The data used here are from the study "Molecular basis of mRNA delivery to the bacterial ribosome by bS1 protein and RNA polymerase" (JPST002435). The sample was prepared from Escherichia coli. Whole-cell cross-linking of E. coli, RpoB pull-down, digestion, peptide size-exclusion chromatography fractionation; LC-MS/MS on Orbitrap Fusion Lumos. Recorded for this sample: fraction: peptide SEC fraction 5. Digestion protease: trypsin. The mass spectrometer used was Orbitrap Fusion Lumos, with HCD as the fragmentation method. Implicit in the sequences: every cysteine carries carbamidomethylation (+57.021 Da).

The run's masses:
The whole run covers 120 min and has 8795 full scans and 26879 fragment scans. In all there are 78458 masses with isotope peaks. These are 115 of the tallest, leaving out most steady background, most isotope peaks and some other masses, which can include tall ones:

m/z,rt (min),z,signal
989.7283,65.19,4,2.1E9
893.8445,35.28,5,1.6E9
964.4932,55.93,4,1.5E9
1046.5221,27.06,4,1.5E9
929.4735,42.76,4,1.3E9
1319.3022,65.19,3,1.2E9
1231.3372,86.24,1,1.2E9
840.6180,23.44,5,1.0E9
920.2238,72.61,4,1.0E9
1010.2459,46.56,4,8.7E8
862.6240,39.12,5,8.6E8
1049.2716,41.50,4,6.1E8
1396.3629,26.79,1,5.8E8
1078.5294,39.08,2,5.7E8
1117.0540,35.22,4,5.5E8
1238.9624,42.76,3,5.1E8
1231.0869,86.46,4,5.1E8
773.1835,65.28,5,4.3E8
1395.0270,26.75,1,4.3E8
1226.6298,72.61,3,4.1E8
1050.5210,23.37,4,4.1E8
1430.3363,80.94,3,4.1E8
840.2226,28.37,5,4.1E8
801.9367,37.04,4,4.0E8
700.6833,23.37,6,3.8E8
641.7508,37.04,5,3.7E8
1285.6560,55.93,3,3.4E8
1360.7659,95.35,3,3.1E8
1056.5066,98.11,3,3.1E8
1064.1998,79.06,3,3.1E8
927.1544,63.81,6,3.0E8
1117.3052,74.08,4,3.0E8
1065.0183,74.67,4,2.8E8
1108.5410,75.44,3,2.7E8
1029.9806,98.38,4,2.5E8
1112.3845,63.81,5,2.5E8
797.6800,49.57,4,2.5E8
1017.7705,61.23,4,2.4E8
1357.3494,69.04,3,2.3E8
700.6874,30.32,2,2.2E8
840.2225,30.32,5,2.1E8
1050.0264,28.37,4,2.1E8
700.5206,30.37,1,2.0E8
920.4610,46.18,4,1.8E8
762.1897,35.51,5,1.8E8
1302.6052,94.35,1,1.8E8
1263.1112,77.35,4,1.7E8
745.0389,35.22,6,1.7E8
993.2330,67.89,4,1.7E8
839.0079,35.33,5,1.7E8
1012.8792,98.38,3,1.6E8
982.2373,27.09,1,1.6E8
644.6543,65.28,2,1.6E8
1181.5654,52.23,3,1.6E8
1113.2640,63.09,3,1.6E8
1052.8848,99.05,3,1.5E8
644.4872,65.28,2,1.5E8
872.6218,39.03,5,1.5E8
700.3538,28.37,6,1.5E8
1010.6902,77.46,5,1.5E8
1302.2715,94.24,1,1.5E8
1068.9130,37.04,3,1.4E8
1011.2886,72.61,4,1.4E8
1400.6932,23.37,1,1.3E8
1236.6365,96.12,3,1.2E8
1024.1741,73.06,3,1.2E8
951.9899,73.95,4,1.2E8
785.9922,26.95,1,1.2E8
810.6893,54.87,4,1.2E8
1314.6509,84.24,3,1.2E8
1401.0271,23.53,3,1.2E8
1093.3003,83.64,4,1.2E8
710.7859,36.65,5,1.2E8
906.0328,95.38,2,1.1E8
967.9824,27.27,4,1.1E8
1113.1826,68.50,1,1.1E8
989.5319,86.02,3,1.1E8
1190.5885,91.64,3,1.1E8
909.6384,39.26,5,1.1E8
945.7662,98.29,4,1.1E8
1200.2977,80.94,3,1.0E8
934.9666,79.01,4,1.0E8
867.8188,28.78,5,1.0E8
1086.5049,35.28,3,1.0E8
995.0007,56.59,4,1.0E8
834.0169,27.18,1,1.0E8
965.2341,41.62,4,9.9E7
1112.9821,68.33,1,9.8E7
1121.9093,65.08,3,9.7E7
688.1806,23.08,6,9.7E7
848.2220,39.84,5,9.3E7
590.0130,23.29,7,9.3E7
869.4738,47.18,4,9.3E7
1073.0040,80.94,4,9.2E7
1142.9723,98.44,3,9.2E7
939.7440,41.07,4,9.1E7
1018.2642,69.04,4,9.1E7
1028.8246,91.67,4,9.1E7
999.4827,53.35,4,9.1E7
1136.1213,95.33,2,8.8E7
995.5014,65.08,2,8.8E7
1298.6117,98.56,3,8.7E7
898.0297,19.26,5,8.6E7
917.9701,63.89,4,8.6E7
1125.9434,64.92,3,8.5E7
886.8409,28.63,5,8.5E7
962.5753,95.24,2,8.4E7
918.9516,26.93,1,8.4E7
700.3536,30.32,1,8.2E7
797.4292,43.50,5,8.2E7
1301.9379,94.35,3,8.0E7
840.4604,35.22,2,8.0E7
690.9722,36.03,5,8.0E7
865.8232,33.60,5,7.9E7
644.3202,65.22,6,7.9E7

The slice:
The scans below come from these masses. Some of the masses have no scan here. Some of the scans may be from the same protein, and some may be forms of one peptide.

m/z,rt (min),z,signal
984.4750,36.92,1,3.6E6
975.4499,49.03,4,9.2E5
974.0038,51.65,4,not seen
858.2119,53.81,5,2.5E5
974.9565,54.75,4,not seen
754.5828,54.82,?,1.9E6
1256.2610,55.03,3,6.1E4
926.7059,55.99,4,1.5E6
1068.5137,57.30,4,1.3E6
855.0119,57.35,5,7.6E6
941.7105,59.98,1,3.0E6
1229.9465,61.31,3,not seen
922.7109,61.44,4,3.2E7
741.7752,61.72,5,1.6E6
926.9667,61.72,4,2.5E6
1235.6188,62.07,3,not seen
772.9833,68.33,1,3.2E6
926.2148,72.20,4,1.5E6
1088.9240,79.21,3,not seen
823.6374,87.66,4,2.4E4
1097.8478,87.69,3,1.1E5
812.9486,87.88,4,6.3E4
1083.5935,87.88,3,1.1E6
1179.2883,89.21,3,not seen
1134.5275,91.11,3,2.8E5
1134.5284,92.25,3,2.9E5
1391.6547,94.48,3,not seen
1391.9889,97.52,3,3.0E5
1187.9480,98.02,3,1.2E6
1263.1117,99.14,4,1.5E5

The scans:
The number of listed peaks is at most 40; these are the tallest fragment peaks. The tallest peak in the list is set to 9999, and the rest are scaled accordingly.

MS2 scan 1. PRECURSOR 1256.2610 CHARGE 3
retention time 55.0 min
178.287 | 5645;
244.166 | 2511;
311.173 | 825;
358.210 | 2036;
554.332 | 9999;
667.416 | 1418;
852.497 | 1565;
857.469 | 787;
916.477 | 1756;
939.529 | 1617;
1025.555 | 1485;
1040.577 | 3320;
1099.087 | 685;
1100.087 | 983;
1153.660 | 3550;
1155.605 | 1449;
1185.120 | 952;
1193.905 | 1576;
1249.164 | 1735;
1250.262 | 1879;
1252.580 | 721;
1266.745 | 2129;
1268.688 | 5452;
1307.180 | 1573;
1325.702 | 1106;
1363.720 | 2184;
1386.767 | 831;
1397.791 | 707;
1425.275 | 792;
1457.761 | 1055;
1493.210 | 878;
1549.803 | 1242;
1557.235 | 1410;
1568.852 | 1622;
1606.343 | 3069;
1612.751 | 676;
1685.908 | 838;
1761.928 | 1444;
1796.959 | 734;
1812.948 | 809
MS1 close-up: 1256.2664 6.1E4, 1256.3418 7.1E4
What each peak is: {"y7": 857.469, "y9": 1025.555, "y33^3": 1193.905, "precursor-17^3": 1250.262, "b13": 1252.580}
Proposed peptide: ADPLEQGAGDQGLM(ox)FGYATNETDVLMPAPITYAHR at M+1 [0.35] / ADPLEQGAGDQGLM(ox)FGYATN(deam)ETDVLMPAPITYAHR [0.20]

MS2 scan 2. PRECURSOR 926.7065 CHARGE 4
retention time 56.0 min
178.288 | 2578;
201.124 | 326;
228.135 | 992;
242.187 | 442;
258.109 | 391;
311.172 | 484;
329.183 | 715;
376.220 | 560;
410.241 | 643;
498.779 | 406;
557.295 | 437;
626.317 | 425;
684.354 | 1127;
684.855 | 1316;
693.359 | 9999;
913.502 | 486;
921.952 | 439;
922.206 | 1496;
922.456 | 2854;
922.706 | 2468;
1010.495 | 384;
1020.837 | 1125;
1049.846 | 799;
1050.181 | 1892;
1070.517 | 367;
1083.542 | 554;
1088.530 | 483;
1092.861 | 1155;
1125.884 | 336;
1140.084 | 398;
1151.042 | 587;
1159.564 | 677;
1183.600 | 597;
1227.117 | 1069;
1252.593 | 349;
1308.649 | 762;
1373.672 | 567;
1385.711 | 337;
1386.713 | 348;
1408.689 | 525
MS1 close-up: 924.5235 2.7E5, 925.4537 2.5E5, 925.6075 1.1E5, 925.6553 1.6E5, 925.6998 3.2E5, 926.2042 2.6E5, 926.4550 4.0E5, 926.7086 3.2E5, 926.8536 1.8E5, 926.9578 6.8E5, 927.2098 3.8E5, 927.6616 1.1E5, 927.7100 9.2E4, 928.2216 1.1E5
What each peak is: none
Proposed peptide: no confident match

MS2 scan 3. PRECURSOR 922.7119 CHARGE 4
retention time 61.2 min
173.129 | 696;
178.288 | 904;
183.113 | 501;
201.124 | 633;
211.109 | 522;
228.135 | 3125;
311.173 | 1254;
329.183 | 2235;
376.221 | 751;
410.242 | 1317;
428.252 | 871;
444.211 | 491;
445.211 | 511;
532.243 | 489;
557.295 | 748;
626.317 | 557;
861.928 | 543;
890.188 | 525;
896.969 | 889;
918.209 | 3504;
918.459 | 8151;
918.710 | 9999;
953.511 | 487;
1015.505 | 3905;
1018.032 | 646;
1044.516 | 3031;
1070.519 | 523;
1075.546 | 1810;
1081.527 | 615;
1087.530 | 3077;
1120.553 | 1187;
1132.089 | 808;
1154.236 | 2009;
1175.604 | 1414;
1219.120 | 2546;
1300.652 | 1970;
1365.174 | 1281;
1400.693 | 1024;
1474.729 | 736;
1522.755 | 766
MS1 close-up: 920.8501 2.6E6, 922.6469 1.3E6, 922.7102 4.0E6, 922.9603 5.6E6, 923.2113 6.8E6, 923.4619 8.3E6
What each peak is: {"internal TV-28": 173.129, "internal TV-18": 183.113, "internal TV": 201.124, "b2-17": 211.109, "b2": 228.135, "b3-18": 311.173, "b3": 329.183, "y3": 376.221, "b4-18": 410.242, "b4": 428.252, "internal NTVE": 444.211, "internal PFAE": 445.211, "b5": 557.295, "b6-18": 626.317, "y14^2": 896.969, "precursor-18^4": 918.209, "precursor-17^4": 918.459, "precursor-17^4 13C": 918.710, "y15^2": 953.511, "y25^3": 1015.505, "y16^2": 1018.032, "y26^3": 1044.516, "b10-18": 1070.519, "y17^2": 1075.546, "y27^3": 1087.530, "y28^3": 1120.553, "y18^2": 1132.089, "y29^3": 1154.236, "y19^2": 1175.604, "y20^2": 1219.120, "y21^2": 1300.652, "y22^2": 1365.174, "y23^2": 1400.693, "y25^2": 1522.755}
Proposed peptide: INTVESPFAEYSSLDELFQETYKHEQLITQK [0.99]

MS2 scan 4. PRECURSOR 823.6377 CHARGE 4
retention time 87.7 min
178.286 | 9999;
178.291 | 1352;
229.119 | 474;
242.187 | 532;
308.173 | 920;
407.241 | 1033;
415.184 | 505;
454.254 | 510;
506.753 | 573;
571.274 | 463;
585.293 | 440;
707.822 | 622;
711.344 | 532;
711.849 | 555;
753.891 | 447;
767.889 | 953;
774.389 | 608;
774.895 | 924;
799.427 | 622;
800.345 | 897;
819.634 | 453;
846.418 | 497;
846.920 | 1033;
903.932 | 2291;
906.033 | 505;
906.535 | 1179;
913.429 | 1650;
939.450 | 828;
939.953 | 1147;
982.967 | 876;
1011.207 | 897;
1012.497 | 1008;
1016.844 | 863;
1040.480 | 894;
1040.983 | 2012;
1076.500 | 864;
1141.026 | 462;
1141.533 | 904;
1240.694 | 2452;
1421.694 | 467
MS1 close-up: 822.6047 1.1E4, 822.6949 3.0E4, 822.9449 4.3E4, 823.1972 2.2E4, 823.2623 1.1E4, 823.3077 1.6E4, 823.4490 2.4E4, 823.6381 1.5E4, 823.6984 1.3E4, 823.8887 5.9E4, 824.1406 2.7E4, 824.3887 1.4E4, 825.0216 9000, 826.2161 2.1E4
What each peak is: {"internal VEAD": 415.184, "y4": 454.254, "y5": 585.293, "y13^2": 774.389, "y13^2 13C": 774.895, "y7": 799.427, "b8": 800.345, "y15^2": 846.418, "y16^2": 903.932, "b9": 913.429, "y17^2": 939.450, "y17^2 13C": 939.953, "y18^2": 982.967, "b10": 1012.497, "y19^2": 1040.480, "y19^2 13C": 1040.983, "b11": 1141.533}
Proposed peptide: IADQGEEGIVEADSADGSFMDELLTLMAAHR [0.90]

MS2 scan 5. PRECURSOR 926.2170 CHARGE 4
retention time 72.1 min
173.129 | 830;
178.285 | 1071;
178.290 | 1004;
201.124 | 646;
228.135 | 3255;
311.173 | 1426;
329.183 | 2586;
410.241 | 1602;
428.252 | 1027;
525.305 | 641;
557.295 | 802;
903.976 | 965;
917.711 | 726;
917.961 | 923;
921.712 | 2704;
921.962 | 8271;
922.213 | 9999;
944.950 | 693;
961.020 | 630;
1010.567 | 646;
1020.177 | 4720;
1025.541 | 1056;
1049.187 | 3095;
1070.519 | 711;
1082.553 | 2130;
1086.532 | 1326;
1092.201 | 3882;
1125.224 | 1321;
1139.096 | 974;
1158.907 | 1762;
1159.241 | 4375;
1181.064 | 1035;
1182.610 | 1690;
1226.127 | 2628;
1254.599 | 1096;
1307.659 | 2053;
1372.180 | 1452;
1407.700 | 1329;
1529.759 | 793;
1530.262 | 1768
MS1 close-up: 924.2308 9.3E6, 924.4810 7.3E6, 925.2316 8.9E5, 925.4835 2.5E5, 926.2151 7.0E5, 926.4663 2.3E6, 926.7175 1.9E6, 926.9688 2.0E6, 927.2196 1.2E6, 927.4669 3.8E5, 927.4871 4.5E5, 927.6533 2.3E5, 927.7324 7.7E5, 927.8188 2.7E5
What each peak is: {"internal TV-28": 173.129, "internal TV": 201.124, "b2": 228.135, "b3-18": 311.173, "b3": 329.183, "b4-18": 410.241, "b4": 428.252, "b5": 557.295, "y14^2": 903.976, "precursor-18^4": 921.712, "precursor-17^4": 921.962, "precursor-17^4 13C": 922.213, "y8": 1010.567, "y25^3": 1020.177, "y26^3": 1049.187, "b10-18": 1070.519, "y17^2": 1082.553, "y27^3": 1092.201, "y28^3": 1125.224, "y18^2": 1139.096, "y29^3": 1158.907, "y29^3 13C": 1159.241, "y19^2": 1182.610, "y20^2": 1226.127, "y21^2": 1307.659, "y22^2": 1372.180, "y23^2": 1407.700, "y25^2": 1529.759, "y25^2 13C": 1530.262}
Proposed peptide: INTVESPFAEYSSLDELFQETYKHE(me)QLITQK [0.35]

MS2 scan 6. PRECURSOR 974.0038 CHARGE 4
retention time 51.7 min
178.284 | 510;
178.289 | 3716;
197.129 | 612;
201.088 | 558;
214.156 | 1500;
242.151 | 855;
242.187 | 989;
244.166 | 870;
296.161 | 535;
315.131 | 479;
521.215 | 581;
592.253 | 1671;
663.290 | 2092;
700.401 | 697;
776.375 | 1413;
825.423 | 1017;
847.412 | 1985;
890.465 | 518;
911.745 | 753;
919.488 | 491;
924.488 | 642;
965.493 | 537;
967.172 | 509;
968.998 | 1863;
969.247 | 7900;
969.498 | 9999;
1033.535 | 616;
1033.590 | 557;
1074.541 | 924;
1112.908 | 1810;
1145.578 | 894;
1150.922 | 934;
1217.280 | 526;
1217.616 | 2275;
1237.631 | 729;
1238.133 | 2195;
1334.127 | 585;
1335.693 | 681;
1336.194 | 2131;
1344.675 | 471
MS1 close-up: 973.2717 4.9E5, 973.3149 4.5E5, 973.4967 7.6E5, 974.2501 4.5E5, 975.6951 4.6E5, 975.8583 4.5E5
What each peak is: {"internal AE": 201.088, "a2": 214.156, "b2": 242.151, "internal KL": 242.187, "b3-17": 296.161, "internal AEN": 315.131, "y4": 521.215, "y5": 592.253, "y6": 663.290, "y7": 776.375, "y8": 847.412, "precursor-18^4": 969.247, "precursor-17^4": 969.498, "y10": 1074.541, "y31^3": 1112.908, "y11": 1145.578, "y32^3": 1150.922, "y34^3": 1217.616, "y13": 1344.675}
Proposed peptide: QIAENPILLYM(ox)KGSPKLPSCGFSAQAVQALAACGER at M+1 [0.80]

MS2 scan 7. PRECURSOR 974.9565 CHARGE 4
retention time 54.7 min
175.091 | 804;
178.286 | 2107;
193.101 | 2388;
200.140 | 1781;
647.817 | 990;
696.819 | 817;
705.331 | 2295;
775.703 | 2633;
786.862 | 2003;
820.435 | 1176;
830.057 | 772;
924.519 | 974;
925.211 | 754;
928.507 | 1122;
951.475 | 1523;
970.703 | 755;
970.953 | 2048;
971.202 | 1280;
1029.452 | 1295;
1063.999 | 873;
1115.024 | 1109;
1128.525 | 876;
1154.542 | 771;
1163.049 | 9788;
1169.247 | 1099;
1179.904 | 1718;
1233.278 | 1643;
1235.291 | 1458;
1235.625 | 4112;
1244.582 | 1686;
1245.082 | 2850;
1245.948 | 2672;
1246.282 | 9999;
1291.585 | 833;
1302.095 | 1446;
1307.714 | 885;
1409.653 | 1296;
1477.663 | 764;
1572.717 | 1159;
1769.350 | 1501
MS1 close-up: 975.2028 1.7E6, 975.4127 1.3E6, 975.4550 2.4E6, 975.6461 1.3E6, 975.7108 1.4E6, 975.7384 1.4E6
What each peak is: {"a2": 200.140, "b12^2": 647.817, "b13-17^2": 696.819, "b13^2": 705.331, "y18^3": 775.703, "b14^2": 786.862, "b8": 820.435, "y19^3": 830.057, "b9": 951.475, "precursor-17^4": 970.703, "precursor-17^4 13C": 970.953, "precursor-17^4 13C2": 971.202, "y8": 1029.452, "y16^2": 1063.999, "y9": 1128.525, "y18-17^2": 1154.542, "y18^2": 1163.049, "y19^2": 1244.582, "y19^2 13C": 1245.082, "y10": 1291.585, "y20^2": 1302.095, "b13": 1409.653, "y11": 1477.663, "b14": 1572.717}
Proposed peptide: INELAHAAMTNQDYPTFNFLQWYVSEQHE(me)EEK [0.10] / INELAHAAMTNQDYPTFNFLQWYVSE(me)QHEEEK [0.10] / INELAHAAMTNQDYPTFNFLQWYVSEQHEE(me)EK [0.10] / INELAHAAMTNQDYPTFNFLQWYVSEQHEEE(me)K [0.10]
Same sequence; the site is what is uncertain.

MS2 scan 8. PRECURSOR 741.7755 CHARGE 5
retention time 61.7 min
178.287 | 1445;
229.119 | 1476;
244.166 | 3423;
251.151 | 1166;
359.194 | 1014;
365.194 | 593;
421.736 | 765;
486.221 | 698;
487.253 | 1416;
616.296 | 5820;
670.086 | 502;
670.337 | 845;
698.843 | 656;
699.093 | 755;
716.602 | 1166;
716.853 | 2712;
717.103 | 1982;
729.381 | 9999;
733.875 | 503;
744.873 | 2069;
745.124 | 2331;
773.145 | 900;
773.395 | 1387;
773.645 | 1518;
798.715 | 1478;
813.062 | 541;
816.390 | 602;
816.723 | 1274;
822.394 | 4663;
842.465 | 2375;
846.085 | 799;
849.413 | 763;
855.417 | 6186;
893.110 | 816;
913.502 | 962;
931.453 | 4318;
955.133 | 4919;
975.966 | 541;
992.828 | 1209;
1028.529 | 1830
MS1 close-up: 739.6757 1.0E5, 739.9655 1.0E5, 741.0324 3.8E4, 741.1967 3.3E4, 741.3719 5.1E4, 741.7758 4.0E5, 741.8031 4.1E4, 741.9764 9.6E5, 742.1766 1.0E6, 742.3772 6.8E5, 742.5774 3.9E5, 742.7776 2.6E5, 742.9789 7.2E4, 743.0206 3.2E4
What each peak is: {"internal LD": 229.119, "y2": 244.166, "b2": 251.151, "y3": 359.194, "y6^2": 365.194, "y7^2": 421.736, "internal LEQD": 486.221, "y4": 487.253, "y5": 616.296, "y6": 729.381, "b22^3": 798.715, "b23^3": 822.394, "y7": 842.465, "b24^3": 855.417, "b25^3": 893.110, "y8": 913.502, "b26^3": 931.453, "b27^3": 955.133, "b18^2": 975.966, "b28^3": 992.828, "y9": 1028.529}
Proposed peptide: HLFTSESVSEGHPDKIADQISDAVLDAILEQDPK [0.90]

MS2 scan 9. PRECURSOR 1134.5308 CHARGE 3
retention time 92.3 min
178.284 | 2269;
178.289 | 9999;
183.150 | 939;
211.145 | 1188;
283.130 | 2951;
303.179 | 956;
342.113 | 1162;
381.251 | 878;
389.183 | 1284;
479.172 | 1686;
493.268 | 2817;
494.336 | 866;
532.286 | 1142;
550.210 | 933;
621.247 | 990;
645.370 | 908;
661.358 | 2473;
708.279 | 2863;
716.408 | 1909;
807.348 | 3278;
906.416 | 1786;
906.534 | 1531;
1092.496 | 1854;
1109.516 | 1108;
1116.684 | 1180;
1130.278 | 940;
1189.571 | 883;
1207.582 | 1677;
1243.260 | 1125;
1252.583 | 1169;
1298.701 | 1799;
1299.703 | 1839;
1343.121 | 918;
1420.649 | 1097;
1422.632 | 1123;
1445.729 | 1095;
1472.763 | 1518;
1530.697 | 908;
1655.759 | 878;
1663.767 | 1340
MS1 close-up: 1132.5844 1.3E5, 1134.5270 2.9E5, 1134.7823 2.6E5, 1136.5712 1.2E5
What each peak is: {"y2": 283.130, "y4": 493.268, "y6": 661.358, "b13": 1252.583, "b15": 1530.697}
Proposed peptide: ADPLEQGAGDQGLMFGYATNETDVLM(ox)PAPITY [0.55] / ADPLEQGAGDQGLM(ox)FGYATNETDVLMPAPITY [0.05]
Same sequence; the site is what is uncertain.

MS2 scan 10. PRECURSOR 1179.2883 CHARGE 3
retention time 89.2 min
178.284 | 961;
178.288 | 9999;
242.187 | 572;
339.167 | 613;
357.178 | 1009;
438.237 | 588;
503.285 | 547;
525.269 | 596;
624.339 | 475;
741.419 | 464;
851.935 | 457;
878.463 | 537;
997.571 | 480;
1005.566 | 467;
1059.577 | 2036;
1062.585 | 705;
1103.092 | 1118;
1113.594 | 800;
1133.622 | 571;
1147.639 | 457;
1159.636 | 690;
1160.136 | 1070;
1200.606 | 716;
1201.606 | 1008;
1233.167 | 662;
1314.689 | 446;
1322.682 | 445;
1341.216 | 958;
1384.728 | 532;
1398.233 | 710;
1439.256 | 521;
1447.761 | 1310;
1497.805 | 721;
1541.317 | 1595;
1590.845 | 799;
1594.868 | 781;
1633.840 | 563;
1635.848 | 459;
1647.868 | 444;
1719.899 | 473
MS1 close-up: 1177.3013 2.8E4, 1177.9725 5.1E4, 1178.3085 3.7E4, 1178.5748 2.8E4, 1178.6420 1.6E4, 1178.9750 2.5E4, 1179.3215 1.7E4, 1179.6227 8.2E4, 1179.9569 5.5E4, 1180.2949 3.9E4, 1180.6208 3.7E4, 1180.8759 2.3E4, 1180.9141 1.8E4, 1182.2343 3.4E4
What each peak is: {"b4-18": 339.167, "b4": 357.178, "b5-18": 438.237, "b6-18": 525.269, "b7-18": 624.339, "b8": 741.419, "y20^2": 1059.577, "y21^2": 1103.092, "y22^2": 1159.636, "y22^2 13C": 1160.136, "y11": 1200.606, "y11 13C": 1201.606, "y23^2": 1233.167, "y13": 1384.728, "y26^2": 1398.233, "y27-17^2": 1439.256, "y27^2": 1447.761, "y14": 1497.805, "y15": 1594.868, "b32-18^2": 1635.848}
Proposed peptide: EVGAVSVVDNTFLSPALQNPLALGADLVLHSCTK [0.90]

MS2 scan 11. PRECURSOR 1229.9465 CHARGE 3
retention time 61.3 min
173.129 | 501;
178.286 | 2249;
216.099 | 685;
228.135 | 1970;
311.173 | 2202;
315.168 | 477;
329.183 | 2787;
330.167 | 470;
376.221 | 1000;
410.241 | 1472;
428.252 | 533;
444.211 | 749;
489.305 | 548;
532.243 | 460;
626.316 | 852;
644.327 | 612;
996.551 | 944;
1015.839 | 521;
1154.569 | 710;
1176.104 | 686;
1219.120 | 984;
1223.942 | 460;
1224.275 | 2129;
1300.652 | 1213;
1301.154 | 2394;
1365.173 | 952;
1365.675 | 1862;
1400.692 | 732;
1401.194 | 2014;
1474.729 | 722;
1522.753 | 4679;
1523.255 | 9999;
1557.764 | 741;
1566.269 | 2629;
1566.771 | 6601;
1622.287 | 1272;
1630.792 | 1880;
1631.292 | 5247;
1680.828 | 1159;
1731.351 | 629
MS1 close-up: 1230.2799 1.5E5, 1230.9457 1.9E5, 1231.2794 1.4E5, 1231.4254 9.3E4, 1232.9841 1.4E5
Same neutral mass as scan 3, at another charge and at about the same time. Shared peaks include scan 3's b3, b4, y3, y20^2, y21^2, y22^2, y23^2 and y25^2.
What each peak is: {"internal NT": 216.099, "b2": 228.135, "b3-18": 311.173, "internal NTV": 315.168, "b3": 329.183, "internal TVE": 330.167, "y3": 376.221, "b4-18": 410.241, "b4": 428.252, "internal NTVE": 444.211, "y4": 489.305, "b6-18": 626.316, "b6": 644.327, "y8": 996.551, "y20^2": 1219.120, "precursor-18^3": 1223.942, "precursor-17^3": 1224.275, "y21^2": 1300.652, "y21^2 13C": 1301.154, "y22^2": 1365.173, "y22^2 13C": 1365.675, "y23^2": 1400.692, "y23^2 13C": 1401.194, "y25^2": 1522.753, "y25^2 13C": 1523.255, "y26-17^2": 1557.764, "y26^2": 1566.269, "y26^2 13C": 1566.771, "y27-17^2": 1622.287, "y27^2": 1630.792, "y27^2 13C": 1631.292}
Proposed peptide: INTVESPFAEYSSLDELFQETYKHEQLITQK [0.90]

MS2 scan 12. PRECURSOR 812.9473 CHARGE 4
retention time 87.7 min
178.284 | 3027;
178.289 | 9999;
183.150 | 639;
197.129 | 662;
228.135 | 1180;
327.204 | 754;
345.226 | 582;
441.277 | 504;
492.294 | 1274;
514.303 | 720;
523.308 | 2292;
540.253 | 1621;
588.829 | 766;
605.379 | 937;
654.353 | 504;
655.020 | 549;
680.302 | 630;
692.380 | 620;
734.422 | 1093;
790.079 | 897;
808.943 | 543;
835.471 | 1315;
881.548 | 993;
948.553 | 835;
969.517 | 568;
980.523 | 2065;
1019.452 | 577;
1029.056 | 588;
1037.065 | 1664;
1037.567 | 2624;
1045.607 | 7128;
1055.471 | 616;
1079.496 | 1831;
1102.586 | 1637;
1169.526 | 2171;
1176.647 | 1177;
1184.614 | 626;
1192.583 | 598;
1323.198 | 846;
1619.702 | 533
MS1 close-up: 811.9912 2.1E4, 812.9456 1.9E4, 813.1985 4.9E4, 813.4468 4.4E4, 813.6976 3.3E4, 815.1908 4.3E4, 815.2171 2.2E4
What each peak is: {"b2": 228.135, "b3": 327.204, "y3": 345.226, "y4": 492.294, "y9-18^2": 514.303, "y9^2": 523.308, "y10^2": 588.829, "y5": 605.379, "y6": 734.422, "y20^3": 790.079, "y7": 835.471, "b8": 881.548, "y8": 948.553, "b17^2": 980.523, "b18^2": 1037.065, "b18^2 13C": 1037.567, "y9": 1045.607, "b19^2": 1102.586, "y10": 1176.647, "y20^2": 1184.614}
Proposed peptide: LNVLTLNLPPLRDCPQDIMPLTELFVAR [0.90]

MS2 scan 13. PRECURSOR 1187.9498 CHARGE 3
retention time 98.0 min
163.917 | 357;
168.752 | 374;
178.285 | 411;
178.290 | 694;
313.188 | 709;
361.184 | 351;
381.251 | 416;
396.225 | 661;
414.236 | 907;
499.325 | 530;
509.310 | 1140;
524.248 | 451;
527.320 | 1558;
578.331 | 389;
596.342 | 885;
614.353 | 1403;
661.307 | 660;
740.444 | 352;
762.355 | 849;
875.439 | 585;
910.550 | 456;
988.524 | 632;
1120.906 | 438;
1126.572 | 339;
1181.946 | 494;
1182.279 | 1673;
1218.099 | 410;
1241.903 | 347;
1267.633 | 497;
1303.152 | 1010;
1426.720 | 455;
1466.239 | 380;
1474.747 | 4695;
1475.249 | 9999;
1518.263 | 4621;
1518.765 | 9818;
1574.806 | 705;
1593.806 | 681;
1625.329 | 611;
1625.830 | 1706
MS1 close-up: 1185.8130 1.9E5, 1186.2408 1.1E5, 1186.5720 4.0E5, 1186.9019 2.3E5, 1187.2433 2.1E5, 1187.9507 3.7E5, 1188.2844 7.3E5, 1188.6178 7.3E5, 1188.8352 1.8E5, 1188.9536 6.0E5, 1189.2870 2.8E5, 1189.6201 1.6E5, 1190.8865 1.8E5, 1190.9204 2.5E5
What each peak is: {"b3": 313.188, "y3": 361.184, "b4-18": 396.225, "b4": 414.236, "a5": 499.325, "b5-18": 509.310, "y4": 524.248, "b5": 527.320, "b6-18": 596.342, "b6": 614.353, "y5": 661.307, "y6": 762.355, "y7": 875.439, "y8": 988.524, "y30^3": 1126.572, "precursor-18^3": 1181.946, "precursor-17^3": 1182.279, "y21^2": 1218.099, "y22^2": 1267.633, "y23^2": 1303.152, "y26-17^2": 1466.239, "y26^2": 1474.747, "y26^2 13C": 1475.249, "y27^2": 1518.263, "y27^2 13C": 1518.765, "y28^2": 1574.806, "y13": 1593.806, "y29^2": 1625.329, "y29^2 13C": 1625.830}
Proposed peptide: LAQTLSPFVAVDALNEALDSYQQVLLTHYGER [0.90]

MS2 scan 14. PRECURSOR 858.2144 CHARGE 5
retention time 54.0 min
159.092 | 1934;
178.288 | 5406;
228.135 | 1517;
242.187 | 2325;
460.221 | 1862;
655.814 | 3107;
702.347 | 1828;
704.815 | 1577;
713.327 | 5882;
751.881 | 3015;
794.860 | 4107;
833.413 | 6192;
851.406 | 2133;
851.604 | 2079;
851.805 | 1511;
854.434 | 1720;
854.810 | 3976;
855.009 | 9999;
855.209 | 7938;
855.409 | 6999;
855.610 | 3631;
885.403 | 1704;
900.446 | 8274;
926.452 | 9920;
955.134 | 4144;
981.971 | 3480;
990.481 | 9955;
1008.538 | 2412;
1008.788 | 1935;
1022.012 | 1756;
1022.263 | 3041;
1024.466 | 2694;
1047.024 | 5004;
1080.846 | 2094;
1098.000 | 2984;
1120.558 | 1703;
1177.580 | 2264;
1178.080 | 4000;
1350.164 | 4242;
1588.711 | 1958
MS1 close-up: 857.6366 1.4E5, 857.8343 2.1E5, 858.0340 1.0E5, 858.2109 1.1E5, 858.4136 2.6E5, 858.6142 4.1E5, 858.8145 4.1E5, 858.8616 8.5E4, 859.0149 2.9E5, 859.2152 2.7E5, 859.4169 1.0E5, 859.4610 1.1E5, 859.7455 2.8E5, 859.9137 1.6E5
What each peak is: {"imm W": 159.092, "b2": 228.135, "internal KL": 242.187, "internal PTFN": 460.221, "b12^2": 655.814, "y11^2": 702.347, "b13-17^2": 704.815, "b13^2": 713.327, "y12^2": 751.881, "b14^2": 794.860, "y13^2": 833.413, "precursor-17^5": 854.810, "precursor-17^5 13C": 855.009, "precursor-17^5 13C2": 855.209, "precursor-17^5 13C3": 855.409, "b16-17^2": 885.403, "y21^3": 900.446, "y14^2": 926.452, "y15-17^2": 981.971, "y15^2": 990.481, "b18^2": 1024.466, "y16^2": 1047.024, "b19^2": 1098.000, "y17^2": 1120.558, "y18^2": 1177.580, "y18^2 13C": 1178.080, "y21^2": 1350.164, "b14": 1588.711}
Proposed peptide: INELAHAAM(ox)TNQDYPTFNFLQWYVSEQHEEEKLFK [0.90]

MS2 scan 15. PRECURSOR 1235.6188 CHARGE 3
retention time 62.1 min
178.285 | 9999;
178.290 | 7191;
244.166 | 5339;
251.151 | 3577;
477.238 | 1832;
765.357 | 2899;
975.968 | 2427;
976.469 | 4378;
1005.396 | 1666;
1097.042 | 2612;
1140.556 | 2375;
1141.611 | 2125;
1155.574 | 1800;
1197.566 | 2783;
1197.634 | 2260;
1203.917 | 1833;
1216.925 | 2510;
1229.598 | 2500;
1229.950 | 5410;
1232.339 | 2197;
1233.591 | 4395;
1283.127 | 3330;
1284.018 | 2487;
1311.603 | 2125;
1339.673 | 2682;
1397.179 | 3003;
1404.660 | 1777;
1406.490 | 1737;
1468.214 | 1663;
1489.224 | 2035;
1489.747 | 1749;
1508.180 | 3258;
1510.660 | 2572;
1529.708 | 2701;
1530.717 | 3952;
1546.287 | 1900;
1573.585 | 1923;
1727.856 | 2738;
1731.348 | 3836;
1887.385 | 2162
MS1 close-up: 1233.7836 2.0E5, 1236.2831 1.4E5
The same neutral mass as scan 8, at another charge and at about the same time. Recurring here: that scan's b2, b18^2 and y2.
What each peak is: {"y2": 244.166, "b2": 251.151, "b18^2": 975.968, "b18^2 13C": 976.469, "y10": 1141.611, "b22^2": 1197.566, "y22^2": 1197.634, "precursor-17^3": 1229.950, "b12": 1311.603, "y32^2": 1727.856, "b32^2": 1731.348}
Proposed peptide: HLFTSESVSEGHPDKIADQISDAVLDAILEQDPK [0.60]

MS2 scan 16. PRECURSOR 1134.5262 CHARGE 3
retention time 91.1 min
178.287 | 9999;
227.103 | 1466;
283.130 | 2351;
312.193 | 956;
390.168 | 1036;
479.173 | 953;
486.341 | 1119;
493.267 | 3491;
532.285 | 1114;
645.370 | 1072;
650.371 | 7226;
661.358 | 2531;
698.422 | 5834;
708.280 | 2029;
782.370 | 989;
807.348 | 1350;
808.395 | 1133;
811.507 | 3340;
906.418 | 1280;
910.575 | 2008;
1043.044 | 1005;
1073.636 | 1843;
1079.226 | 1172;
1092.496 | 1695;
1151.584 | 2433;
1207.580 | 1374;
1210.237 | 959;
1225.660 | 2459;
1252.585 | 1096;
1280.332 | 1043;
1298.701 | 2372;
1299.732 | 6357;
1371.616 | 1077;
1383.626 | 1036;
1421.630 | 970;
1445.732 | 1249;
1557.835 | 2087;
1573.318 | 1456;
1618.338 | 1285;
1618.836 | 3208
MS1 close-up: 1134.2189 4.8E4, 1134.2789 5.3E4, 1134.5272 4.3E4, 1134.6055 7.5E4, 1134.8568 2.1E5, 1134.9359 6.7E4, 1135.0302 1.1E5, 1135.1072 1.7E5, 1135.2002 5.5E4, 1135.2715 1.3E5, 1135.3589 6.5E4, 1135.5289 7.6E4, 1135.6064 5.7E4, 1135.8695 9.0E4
What each peak is: {"y2": 283.130, "y4": 493.267, "y6": 661.358, "b8": 782.370, "y7": 808.395, "b13": 1252.585, "b14": 1383.626}
Proposed peptide: ADPLEQGAGDQGLMFGYATNETDVLM(ox)PAPITY [0.60]

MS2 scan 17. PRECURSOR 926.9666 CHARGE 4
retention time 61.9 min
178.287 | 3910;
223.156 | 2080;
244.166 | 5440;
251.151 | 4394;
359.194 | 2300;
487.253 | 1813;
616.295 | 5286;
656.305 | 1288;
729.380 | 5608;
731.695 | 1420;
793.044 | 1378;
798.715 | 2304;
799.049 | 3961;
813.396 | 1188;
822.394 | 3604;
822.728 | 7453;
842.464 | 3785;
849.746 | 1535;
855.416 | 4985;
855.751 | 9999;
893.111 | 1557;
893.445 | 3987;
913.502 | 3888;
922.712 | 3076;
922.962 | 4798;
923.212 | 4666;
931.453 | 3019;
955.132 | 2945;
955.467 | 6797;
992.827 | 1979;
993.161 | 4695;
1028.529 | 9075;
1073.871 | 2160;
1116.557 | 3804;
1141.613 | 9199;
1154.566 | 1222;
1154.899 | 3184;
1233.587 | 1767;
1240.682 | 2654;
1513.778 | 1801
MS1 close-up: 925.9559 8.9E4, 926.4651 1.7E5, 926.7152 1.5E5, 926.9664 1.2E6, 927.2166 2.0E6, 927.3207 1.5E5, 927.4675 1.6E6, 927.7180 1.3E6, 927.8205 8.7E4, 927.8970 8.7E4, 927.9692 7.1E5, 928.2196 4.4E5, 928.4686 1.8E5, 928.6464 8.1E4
Same neutral mass as scan 8, in a different charge state and at about the same time. Shared peaks include that scan's y2, y3, y4, y5, y6, y7, y8 and y9.
What each peak is: {"a2": 223.156, "y2": 244.166, "b2": 251.151, "y3": 359.194, "y4": 487.253, "y5": 616.295, "b12^2": 656.305, "y6": 729.380, "b22^3": 798.715, "b22^3 13C": 799.049, "b23^3": 822.394, "b23^3 13C": 822.728, "y7": 842.464, "b24^3": 855.416, "b24^3 13C": 855.751, "b25^3": 893.111, "b25^3 13C": 893.445, "y8": 913.502, "precursor-17^4": 922.712, "precursor-17^4 13C": 922.962, "precursor-17^4 13C2": 923.212, "b26^3": 931.453, "b27^3": 955.132, "b27^3 13C": 955.467, "b28^3": 992.827, "b28^3 13C": 993.161, "y9": 1028.529, "y10": 1141.613, "b32^3": 1154.566, "b32^3 13C": 1154.899, "y11": 1240.682, "y14": 1513.778}
Proposed peptide: HLFTSESVSEGHPDKIADQISDAVLDAILEQDPK [0.90]

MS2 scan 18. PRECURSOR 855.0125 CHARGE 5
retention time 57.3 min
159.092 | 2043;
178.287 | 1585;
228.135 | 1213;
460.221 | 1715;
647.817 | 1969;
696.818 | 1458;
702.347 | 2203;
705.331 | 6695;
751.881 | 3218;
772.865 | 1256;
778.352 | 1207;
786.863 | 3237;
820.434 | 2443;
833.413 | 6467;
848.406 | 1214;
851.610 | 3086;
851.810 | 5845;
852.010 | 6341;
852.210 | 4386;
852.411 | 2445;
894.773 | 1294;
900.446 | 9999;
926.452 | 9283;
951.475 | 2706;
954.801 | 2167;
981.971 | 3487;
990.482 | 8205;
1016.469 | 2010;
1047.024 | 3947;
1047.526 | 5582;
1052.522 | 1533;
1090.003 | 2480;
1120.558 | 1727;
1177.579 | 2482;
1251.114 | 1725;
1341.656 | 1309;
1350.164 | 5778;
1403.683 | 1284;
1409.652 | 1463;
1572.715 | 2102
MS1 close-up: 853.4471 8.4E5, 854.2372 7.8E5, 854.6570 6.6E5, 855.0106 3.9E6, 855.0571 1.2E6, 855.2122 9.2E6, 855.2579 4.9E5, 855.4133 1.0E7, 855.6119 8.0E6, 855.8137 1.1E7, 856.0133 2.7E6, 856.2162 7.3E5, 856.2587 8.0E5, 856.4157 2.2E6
Compared with scan 14, this peptide measures about 16.01 Da lighter. Recurring here: scan 14's y13^2, y14^2, y15^2, y16^2, y17^2, y18^2, y21^2 and y21^3. Shifted by that mass, divided by the ion's charge: scan 14's b12^2 to 647.817, b13^2 to 705.331, b14 to 1572.715, b14^2 to 786.863, b18^2 to 1016.469.
What each peak is: {"imm W": 159.092, "b2": 228.135, "internal PTFN": 460.221, "b12^2": 647.817, "b13-17^2": 696.818, "y11^2": 702.347, "b13^2": 705.331, "y12^2": 751.881, "b14-17^2": 778.352, "b14^2": 786.863, "b8": 820.434, "y13^2": 833.413, "precursor-17^5": 851.610, "precursor-17^5 13C": 851.810, "precursor-17^5 13C2": 852.010, "precursor-17^5 13C3": 852.210, "y21^3": 900.446, "y14^2": 926.452, "b9": 951.475, "y22^3": 954.801, "y15-17^2": 981.971, "y15^2": 990.482, "b18^2": 1016.469, "y16^2": 1047.024, "y16^2 13C": 1047.526, "b10": 1052.522, "b19^2": 1090.003, "y17^2": 1120.558, "y18^2": 1177.579, "y19^2": 1251.114, "y21-17^2": 1341.656, "y21^2": 1350.164, "y11": 1403.683, "b13": 1409.652, "b14": 1572.715}
Proposed peptide: INELAHAAMTNQDYPTFNFLQWYVSEQHEEEKLFK [0.90]

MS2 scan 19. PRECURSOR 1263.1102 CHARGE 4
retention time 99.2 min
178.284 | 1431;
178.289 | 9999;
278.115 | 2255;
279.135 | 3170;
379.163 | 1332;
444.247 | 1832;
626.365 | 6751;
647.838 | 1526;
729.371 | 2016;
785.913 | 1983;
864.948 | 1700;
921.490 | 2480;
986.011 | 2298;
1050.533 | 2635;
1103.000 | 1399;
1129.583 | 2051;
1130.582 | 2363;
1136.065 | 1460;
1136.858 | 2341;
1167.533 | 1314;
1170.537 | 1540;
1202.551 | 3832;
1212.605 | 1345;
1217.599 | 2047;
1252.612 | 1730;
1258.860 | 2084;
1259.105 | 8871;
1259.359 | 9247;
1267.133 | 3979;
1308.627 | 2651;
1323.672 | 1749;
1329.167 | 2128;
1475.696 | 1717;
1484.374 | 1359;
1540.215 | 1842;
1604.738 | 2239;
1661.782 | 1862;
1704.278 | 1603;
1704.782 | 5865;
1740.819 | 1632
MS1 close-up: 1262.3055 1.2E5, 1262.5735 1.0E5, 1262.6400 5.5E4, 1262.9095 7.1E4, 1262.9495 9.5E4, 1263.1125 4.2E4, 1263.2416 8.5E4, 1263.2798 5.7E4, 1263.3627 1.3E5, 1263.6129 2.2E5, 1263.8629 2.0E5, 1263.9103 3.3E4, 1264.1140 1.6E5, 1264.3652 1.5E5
What each peak is: none
Proposed peptide: not identified

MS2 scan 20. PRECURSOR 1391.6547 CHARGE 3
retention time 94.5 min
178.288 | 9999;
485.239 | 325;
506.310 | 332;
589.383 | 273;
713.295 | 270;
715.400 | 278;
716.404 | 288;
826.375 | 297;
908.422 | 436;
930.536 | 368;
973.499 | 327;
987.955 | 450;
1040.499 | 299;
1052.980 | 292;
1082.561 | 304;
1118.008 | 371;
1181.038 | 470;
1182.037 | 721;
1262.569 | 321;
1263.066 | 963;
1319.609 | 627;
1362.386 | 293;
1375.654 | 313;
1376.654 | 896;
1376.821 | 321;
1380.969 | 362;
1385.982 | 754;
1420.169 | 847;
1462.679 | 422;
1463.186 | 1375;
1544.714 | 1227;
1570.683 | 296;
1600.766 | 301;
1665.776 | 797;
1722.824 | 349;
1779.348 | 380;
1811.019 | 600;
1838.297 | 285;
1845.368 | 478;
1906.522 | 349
What each peak is: {"b4": 485.239, "y4": 506.310, "b6-17": 713.295, "b7-17": 826.375, "y15^2": 908.422, "y18^2": 1052.980, "y10": 1082.561, "y21^2": 1263.066, "y22^2": 1319.609, "precursor-17^3": 1385.982, "y25^2": 1463.186, "y26^2": 1544.714, "y28^2": 1665.776, "y30^2": 1779.348}
Proposed peptide: LNEQMNLELYSSLLYQQ(deam)MSAWCSYHTFEGAAAFLR [0.40] / LNEQMNLELYSSLLYQ(deam)QMSAWCSYHTFEGAAAFLR [0.35]
Same sequence; the site is what is uncertain.

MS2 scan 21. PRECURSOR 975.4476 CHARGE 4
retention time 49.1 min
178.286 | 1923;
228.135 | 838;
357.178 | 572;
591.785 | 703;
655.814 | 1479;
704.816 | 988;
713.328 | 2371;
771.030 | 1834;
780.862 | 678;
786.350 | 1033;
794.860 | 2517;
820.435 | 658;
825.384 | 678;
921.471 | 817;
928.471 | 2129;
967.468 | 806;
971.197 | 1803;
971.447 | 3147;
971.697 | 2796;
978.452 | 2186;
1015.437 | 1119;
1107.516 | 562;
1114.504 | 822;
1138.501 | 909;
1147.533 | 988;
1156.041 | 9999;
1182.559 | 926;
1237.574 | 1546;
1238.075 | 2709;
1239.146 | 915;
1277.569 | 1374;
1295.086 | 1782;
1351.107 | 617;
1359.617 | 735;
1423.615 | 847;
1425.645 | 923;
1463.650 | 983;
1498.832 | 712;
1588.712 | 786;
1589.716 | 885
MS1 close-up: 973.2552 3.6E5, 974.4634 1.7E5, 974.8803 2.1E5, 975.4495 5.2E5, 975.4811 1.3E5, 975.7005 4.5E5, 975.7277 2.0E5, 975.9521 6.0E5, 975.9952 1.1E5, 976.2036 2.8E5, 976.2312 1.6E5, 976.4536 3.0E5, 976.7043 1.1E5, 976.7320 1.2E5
Compared with scan 14, this peptide measures about 388.27 Da lighter. Shared peaks include that scan's b2, b12^2, b13^2, b14 and b14^2. Moved by the same mass, divided by the ion's charge: scan 14's y21^2 to 1156.041 (y18^2 here), y21^3 to 771.030 (y18^3 here).
What each peak is: {"b2": 228.135, "b3": 357.178, "b11^2": 591.785, "b12^2": 655.814, "b13-17^2": 704.816, "b13^2": 713.328, "y18^3": 771.030, "b14-17^2": 786.350, "b14^2": 794.860, "b8": 820.435, "y19^3": 825.384, "b9": 967.468, "precursor-17^4": 971.197, "precursor-17^4 13C": 971.447, "precursor-17^4 13C2": 971.697, "y8": 1015.437, "y17^2": 1107.516, "y9": 1114.504, "y18-17^2": 1147.533, "y18^2": 1156.041, "b11": 1182.559, "y19^2": 1237.574, "y19^2 13C": 1238.075, "y10": 1277.569, "y20^2": 1295.086, "b13": 1425.645, "y11": 1463.650, "b14": 1588.712, "b14 13C": 1589.716}
Proposed peptide: INELAHAAM(ox)TNQDYPTFNFLQWYVSEQHEEEK [0.90]

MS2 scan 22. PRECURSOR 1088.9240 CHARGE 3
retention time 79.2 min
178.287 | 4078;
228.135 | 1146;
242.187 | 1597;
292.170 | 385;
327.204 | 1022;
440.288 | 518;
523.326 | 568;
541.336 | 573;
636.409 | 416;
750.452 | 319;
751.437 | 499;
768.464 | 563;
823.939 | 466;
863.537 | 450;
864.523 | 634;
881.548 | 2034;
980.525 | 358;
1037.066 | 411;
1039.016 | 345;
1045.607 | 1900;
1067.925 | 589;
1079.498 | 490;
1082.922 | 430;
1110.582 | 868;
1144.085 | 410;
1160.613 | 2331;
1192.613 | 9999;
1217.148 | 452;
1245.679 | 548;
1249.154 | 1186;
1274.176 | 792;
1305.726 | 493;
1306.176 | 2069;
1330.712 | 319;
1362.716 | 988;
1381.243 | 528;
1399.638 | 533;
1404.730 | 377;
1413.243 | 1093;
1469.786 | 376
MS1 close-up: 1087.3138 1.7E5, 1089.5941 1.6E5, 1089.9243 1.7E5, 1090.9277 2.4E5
Compared with scan 12, this peptide measures about 15.99 Da heavier. Shared peaks include scan 12's b2, b3, b8, b17^2, b18^2 and y9. Shifted by that mass, divided by the ion's charge: scan 12's b19^2 to 1110.582, y20^2 to 1192.613.
What each peak is: {"b2": 228.135, "b3": 327.204, "b4": 440.288, "b5-18": 523.326, "b5": 541.336, "b6-18": 636.409, "b7-18": 750.452, "b7-17": 751.437, "b7": 768.464, "b8-18": 863.537, "b8-17": 864.523, "b8": 881.548, "b17^2": 980.525, "b18^2": 1037.066, "y17^2": 1039.016, "y9": 1045.607, "precursor-18^3": 1082.922, "b19^2": 1110.582, "y19^2": 1144.085, "y20-64^2": 1160.613, "y20^2": 1192.613, "y21-64^2": 1217.148, "y21^2": 1249.154, "y22-64^2": 1274.176, "y11": 1305.726, "y22^2": 1306.176, "y23-64^2": 1330.712, "y23^2": 1362.716, "y24-64^2": 1381.243, "y24-17^2": 1404.730, "y24^2": 1413.243, "y25^2": 1469.786}
Proposed peptide: LNVLTLNLPPLRDCPQDIM(ox)PLTELFVAR [0.90]

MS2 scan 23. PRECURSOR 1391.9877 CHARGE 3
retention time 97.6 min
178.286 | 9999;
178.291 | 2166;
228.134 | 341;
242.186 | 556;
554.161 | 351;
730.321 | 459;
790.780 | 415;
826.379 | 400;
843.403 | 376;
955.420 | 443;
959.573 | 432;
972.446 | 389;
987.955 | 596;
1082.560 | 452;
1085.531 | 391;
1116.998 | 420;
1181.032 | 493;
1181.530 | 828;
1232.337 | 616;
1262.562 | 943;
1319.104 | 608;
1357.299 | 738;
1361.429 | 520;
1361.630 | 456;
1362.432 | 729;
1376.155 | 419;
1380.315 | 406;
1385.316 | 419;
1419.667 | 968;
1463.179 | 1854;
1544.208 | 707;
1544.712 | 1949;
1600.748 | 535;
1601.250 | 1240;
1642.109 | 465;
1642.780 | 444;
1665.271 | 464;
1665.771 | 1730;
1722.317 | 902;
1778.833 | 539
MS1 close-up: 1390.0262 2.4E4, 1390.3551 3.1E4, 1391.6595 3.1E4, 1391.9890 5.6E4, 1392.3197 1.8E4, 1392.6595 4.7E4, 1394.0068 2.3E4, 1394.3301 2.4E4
What each peak is: {"b2": 228.134, "b6": 730.321, "b7-17": 826.379, "b7": 843.403, "b8-17": 955.420, "b8": 972.446, "y10": 1082.560, "b9": 1085.531, "y19^2": 1116.998, "y20^2": 1181.032, "y20^2 13C": 1181.530, "y21^2": 1262.562, "y22^2": 1319.104, "precursor-18^3": 1385.316, "y26^2": 1544.208, "y26^2 13C": 1544.712, "y27^2": 1600.748, "y27^2 13C": 1601.250, "y28^2": 1665.271, "y28^2 13C": 1665.771, "y30^2": 1778.833}
Proposed peptide: LNEQMNLELYSSLLYQQMSAWCSYHTFEGAAAFLR at M+2 [0.90]

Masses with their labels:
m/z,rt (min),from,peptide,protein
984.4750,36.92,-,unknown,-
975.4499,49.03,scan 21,INELAHAAM(ox)TNQDYPTFNFLQWYVSEQHEEEK,ftnA
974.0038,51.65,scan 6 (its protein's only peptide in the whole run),QIAENPILLYM(ox)KGSPKLPSCGFSAQAVQALAACGER at M+1 (uncertain),"grxD, if the peptide is right (rests on one peptide)"
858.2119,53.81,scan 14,INELAHAAM(ox)TNQDYPTFNFLQWYVSEQHEEEKLFK,ftnA
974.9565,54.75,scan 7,INELAHAAMTNQDYPTFNFLQWYVSEQHE(me)EEK (only a guess),"ftnA, if the peptide is right"
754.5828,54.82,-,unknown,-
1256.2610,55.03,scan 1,ADPLEQGAGDQGLM(ox)FGYATNETDVLMPAPITYAHR at M+1 (only a guess),"metK, if the peptide is right"
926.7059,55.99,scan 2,unknown,-
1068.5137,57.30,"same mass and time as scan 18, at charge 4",INELAHAAMTNQDYPTFNFLQWYVSEQHEEEKLFK,ftnA
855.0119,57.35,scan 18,INELAHAAMTNQDYPTFNFLQWYVSEQHEEEKLFK,ftnA
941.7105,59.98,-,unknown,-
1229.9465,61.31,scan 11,INTVESPFAEYSSLDELFQETYKHEQLITQK,ftnA
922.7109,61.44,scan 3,INTVESPFAEYSSLDELFQETYKHEQLITQK,ftnA
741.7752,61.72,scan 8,HLFTSESVSEGHPDKIADQISDAVLDAILEQDPK,metK
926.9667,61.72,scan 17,HLFTSESVSEGHPDKIADQISDAVLDAILEQDPK,metK
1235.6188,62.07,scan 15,HLFTSESVSEGHPDKIADQISDAVLDAILEQDPK (uncertain),"metK, if the peptide is right"
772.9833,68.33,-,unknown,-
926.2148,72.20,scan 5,INTVESPFAEYSSLDELFQETYKHE(me)QLITQK (only a guess),"ftnA, if the peptide is right"
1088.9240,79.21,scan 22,LNVLTLNLPPLRDCPQDIM(ox)PLTELFVAR,tyrR
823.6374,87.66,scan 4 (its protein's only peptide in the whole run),IADQGEEGIVEADSADGSFMDELLTLMAAHR,katE (rests on one peptide)
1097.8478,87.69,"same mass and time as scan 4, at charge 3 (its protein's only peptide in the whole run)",IADQGEEGIVEADSADGSFMDELLTLMAAHR,katE (rests on one peptide)
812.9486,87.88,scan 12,LNVLTLNLPPLRDCPQDIMPLTELFVAR,tyrR
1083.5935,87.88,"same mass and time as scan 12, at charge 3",LNVLTLNLPPLRDCPQDIMPLTELFVAR,tyrR
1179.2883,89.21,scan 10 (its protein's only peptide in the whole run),EVGAVSVVDNTFLSPALQNPLALGADLVLHSCTK,metB (rests on one peptide)
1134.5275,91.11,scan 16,ADPLEQGAGDQGLMFGYATNETDVLM(ox)PAPITY (uncertain),"metK, if the peptide is right"
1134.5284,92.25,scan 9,ADPLEQGAGDQGLMFGYATNETDVLM(ox)PAPITY (uncertain),"metK, if the peptide is right"
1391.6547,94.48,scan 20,LNEQMNLELYSSLLYQQ(deam)MSAWCSYHTFEGAAAFLR (only a guess),"ftnA, if the peptide is right"
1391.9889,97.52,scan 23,LNEQMNLELYSSLLYQQMSAWCSYHTFEGAAAFLR at M+2,ftnA
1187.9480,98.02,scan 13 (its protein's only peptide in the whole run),LAQTLSPFVAVDALNEALDSYQQVLLTHYGER,selO (rests on one peptide)
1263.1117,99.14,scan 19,unknown,-

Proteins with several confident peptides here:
- Scans 3, 11, 14, 18, 21 and 23: 4 peptides of Bacterial non-heme ferritin (ftnA, P0A9A0). These scans cover residues 10-44 and 70-135 of its 165 residues. Scans 5, 7 and 20 may belong here too.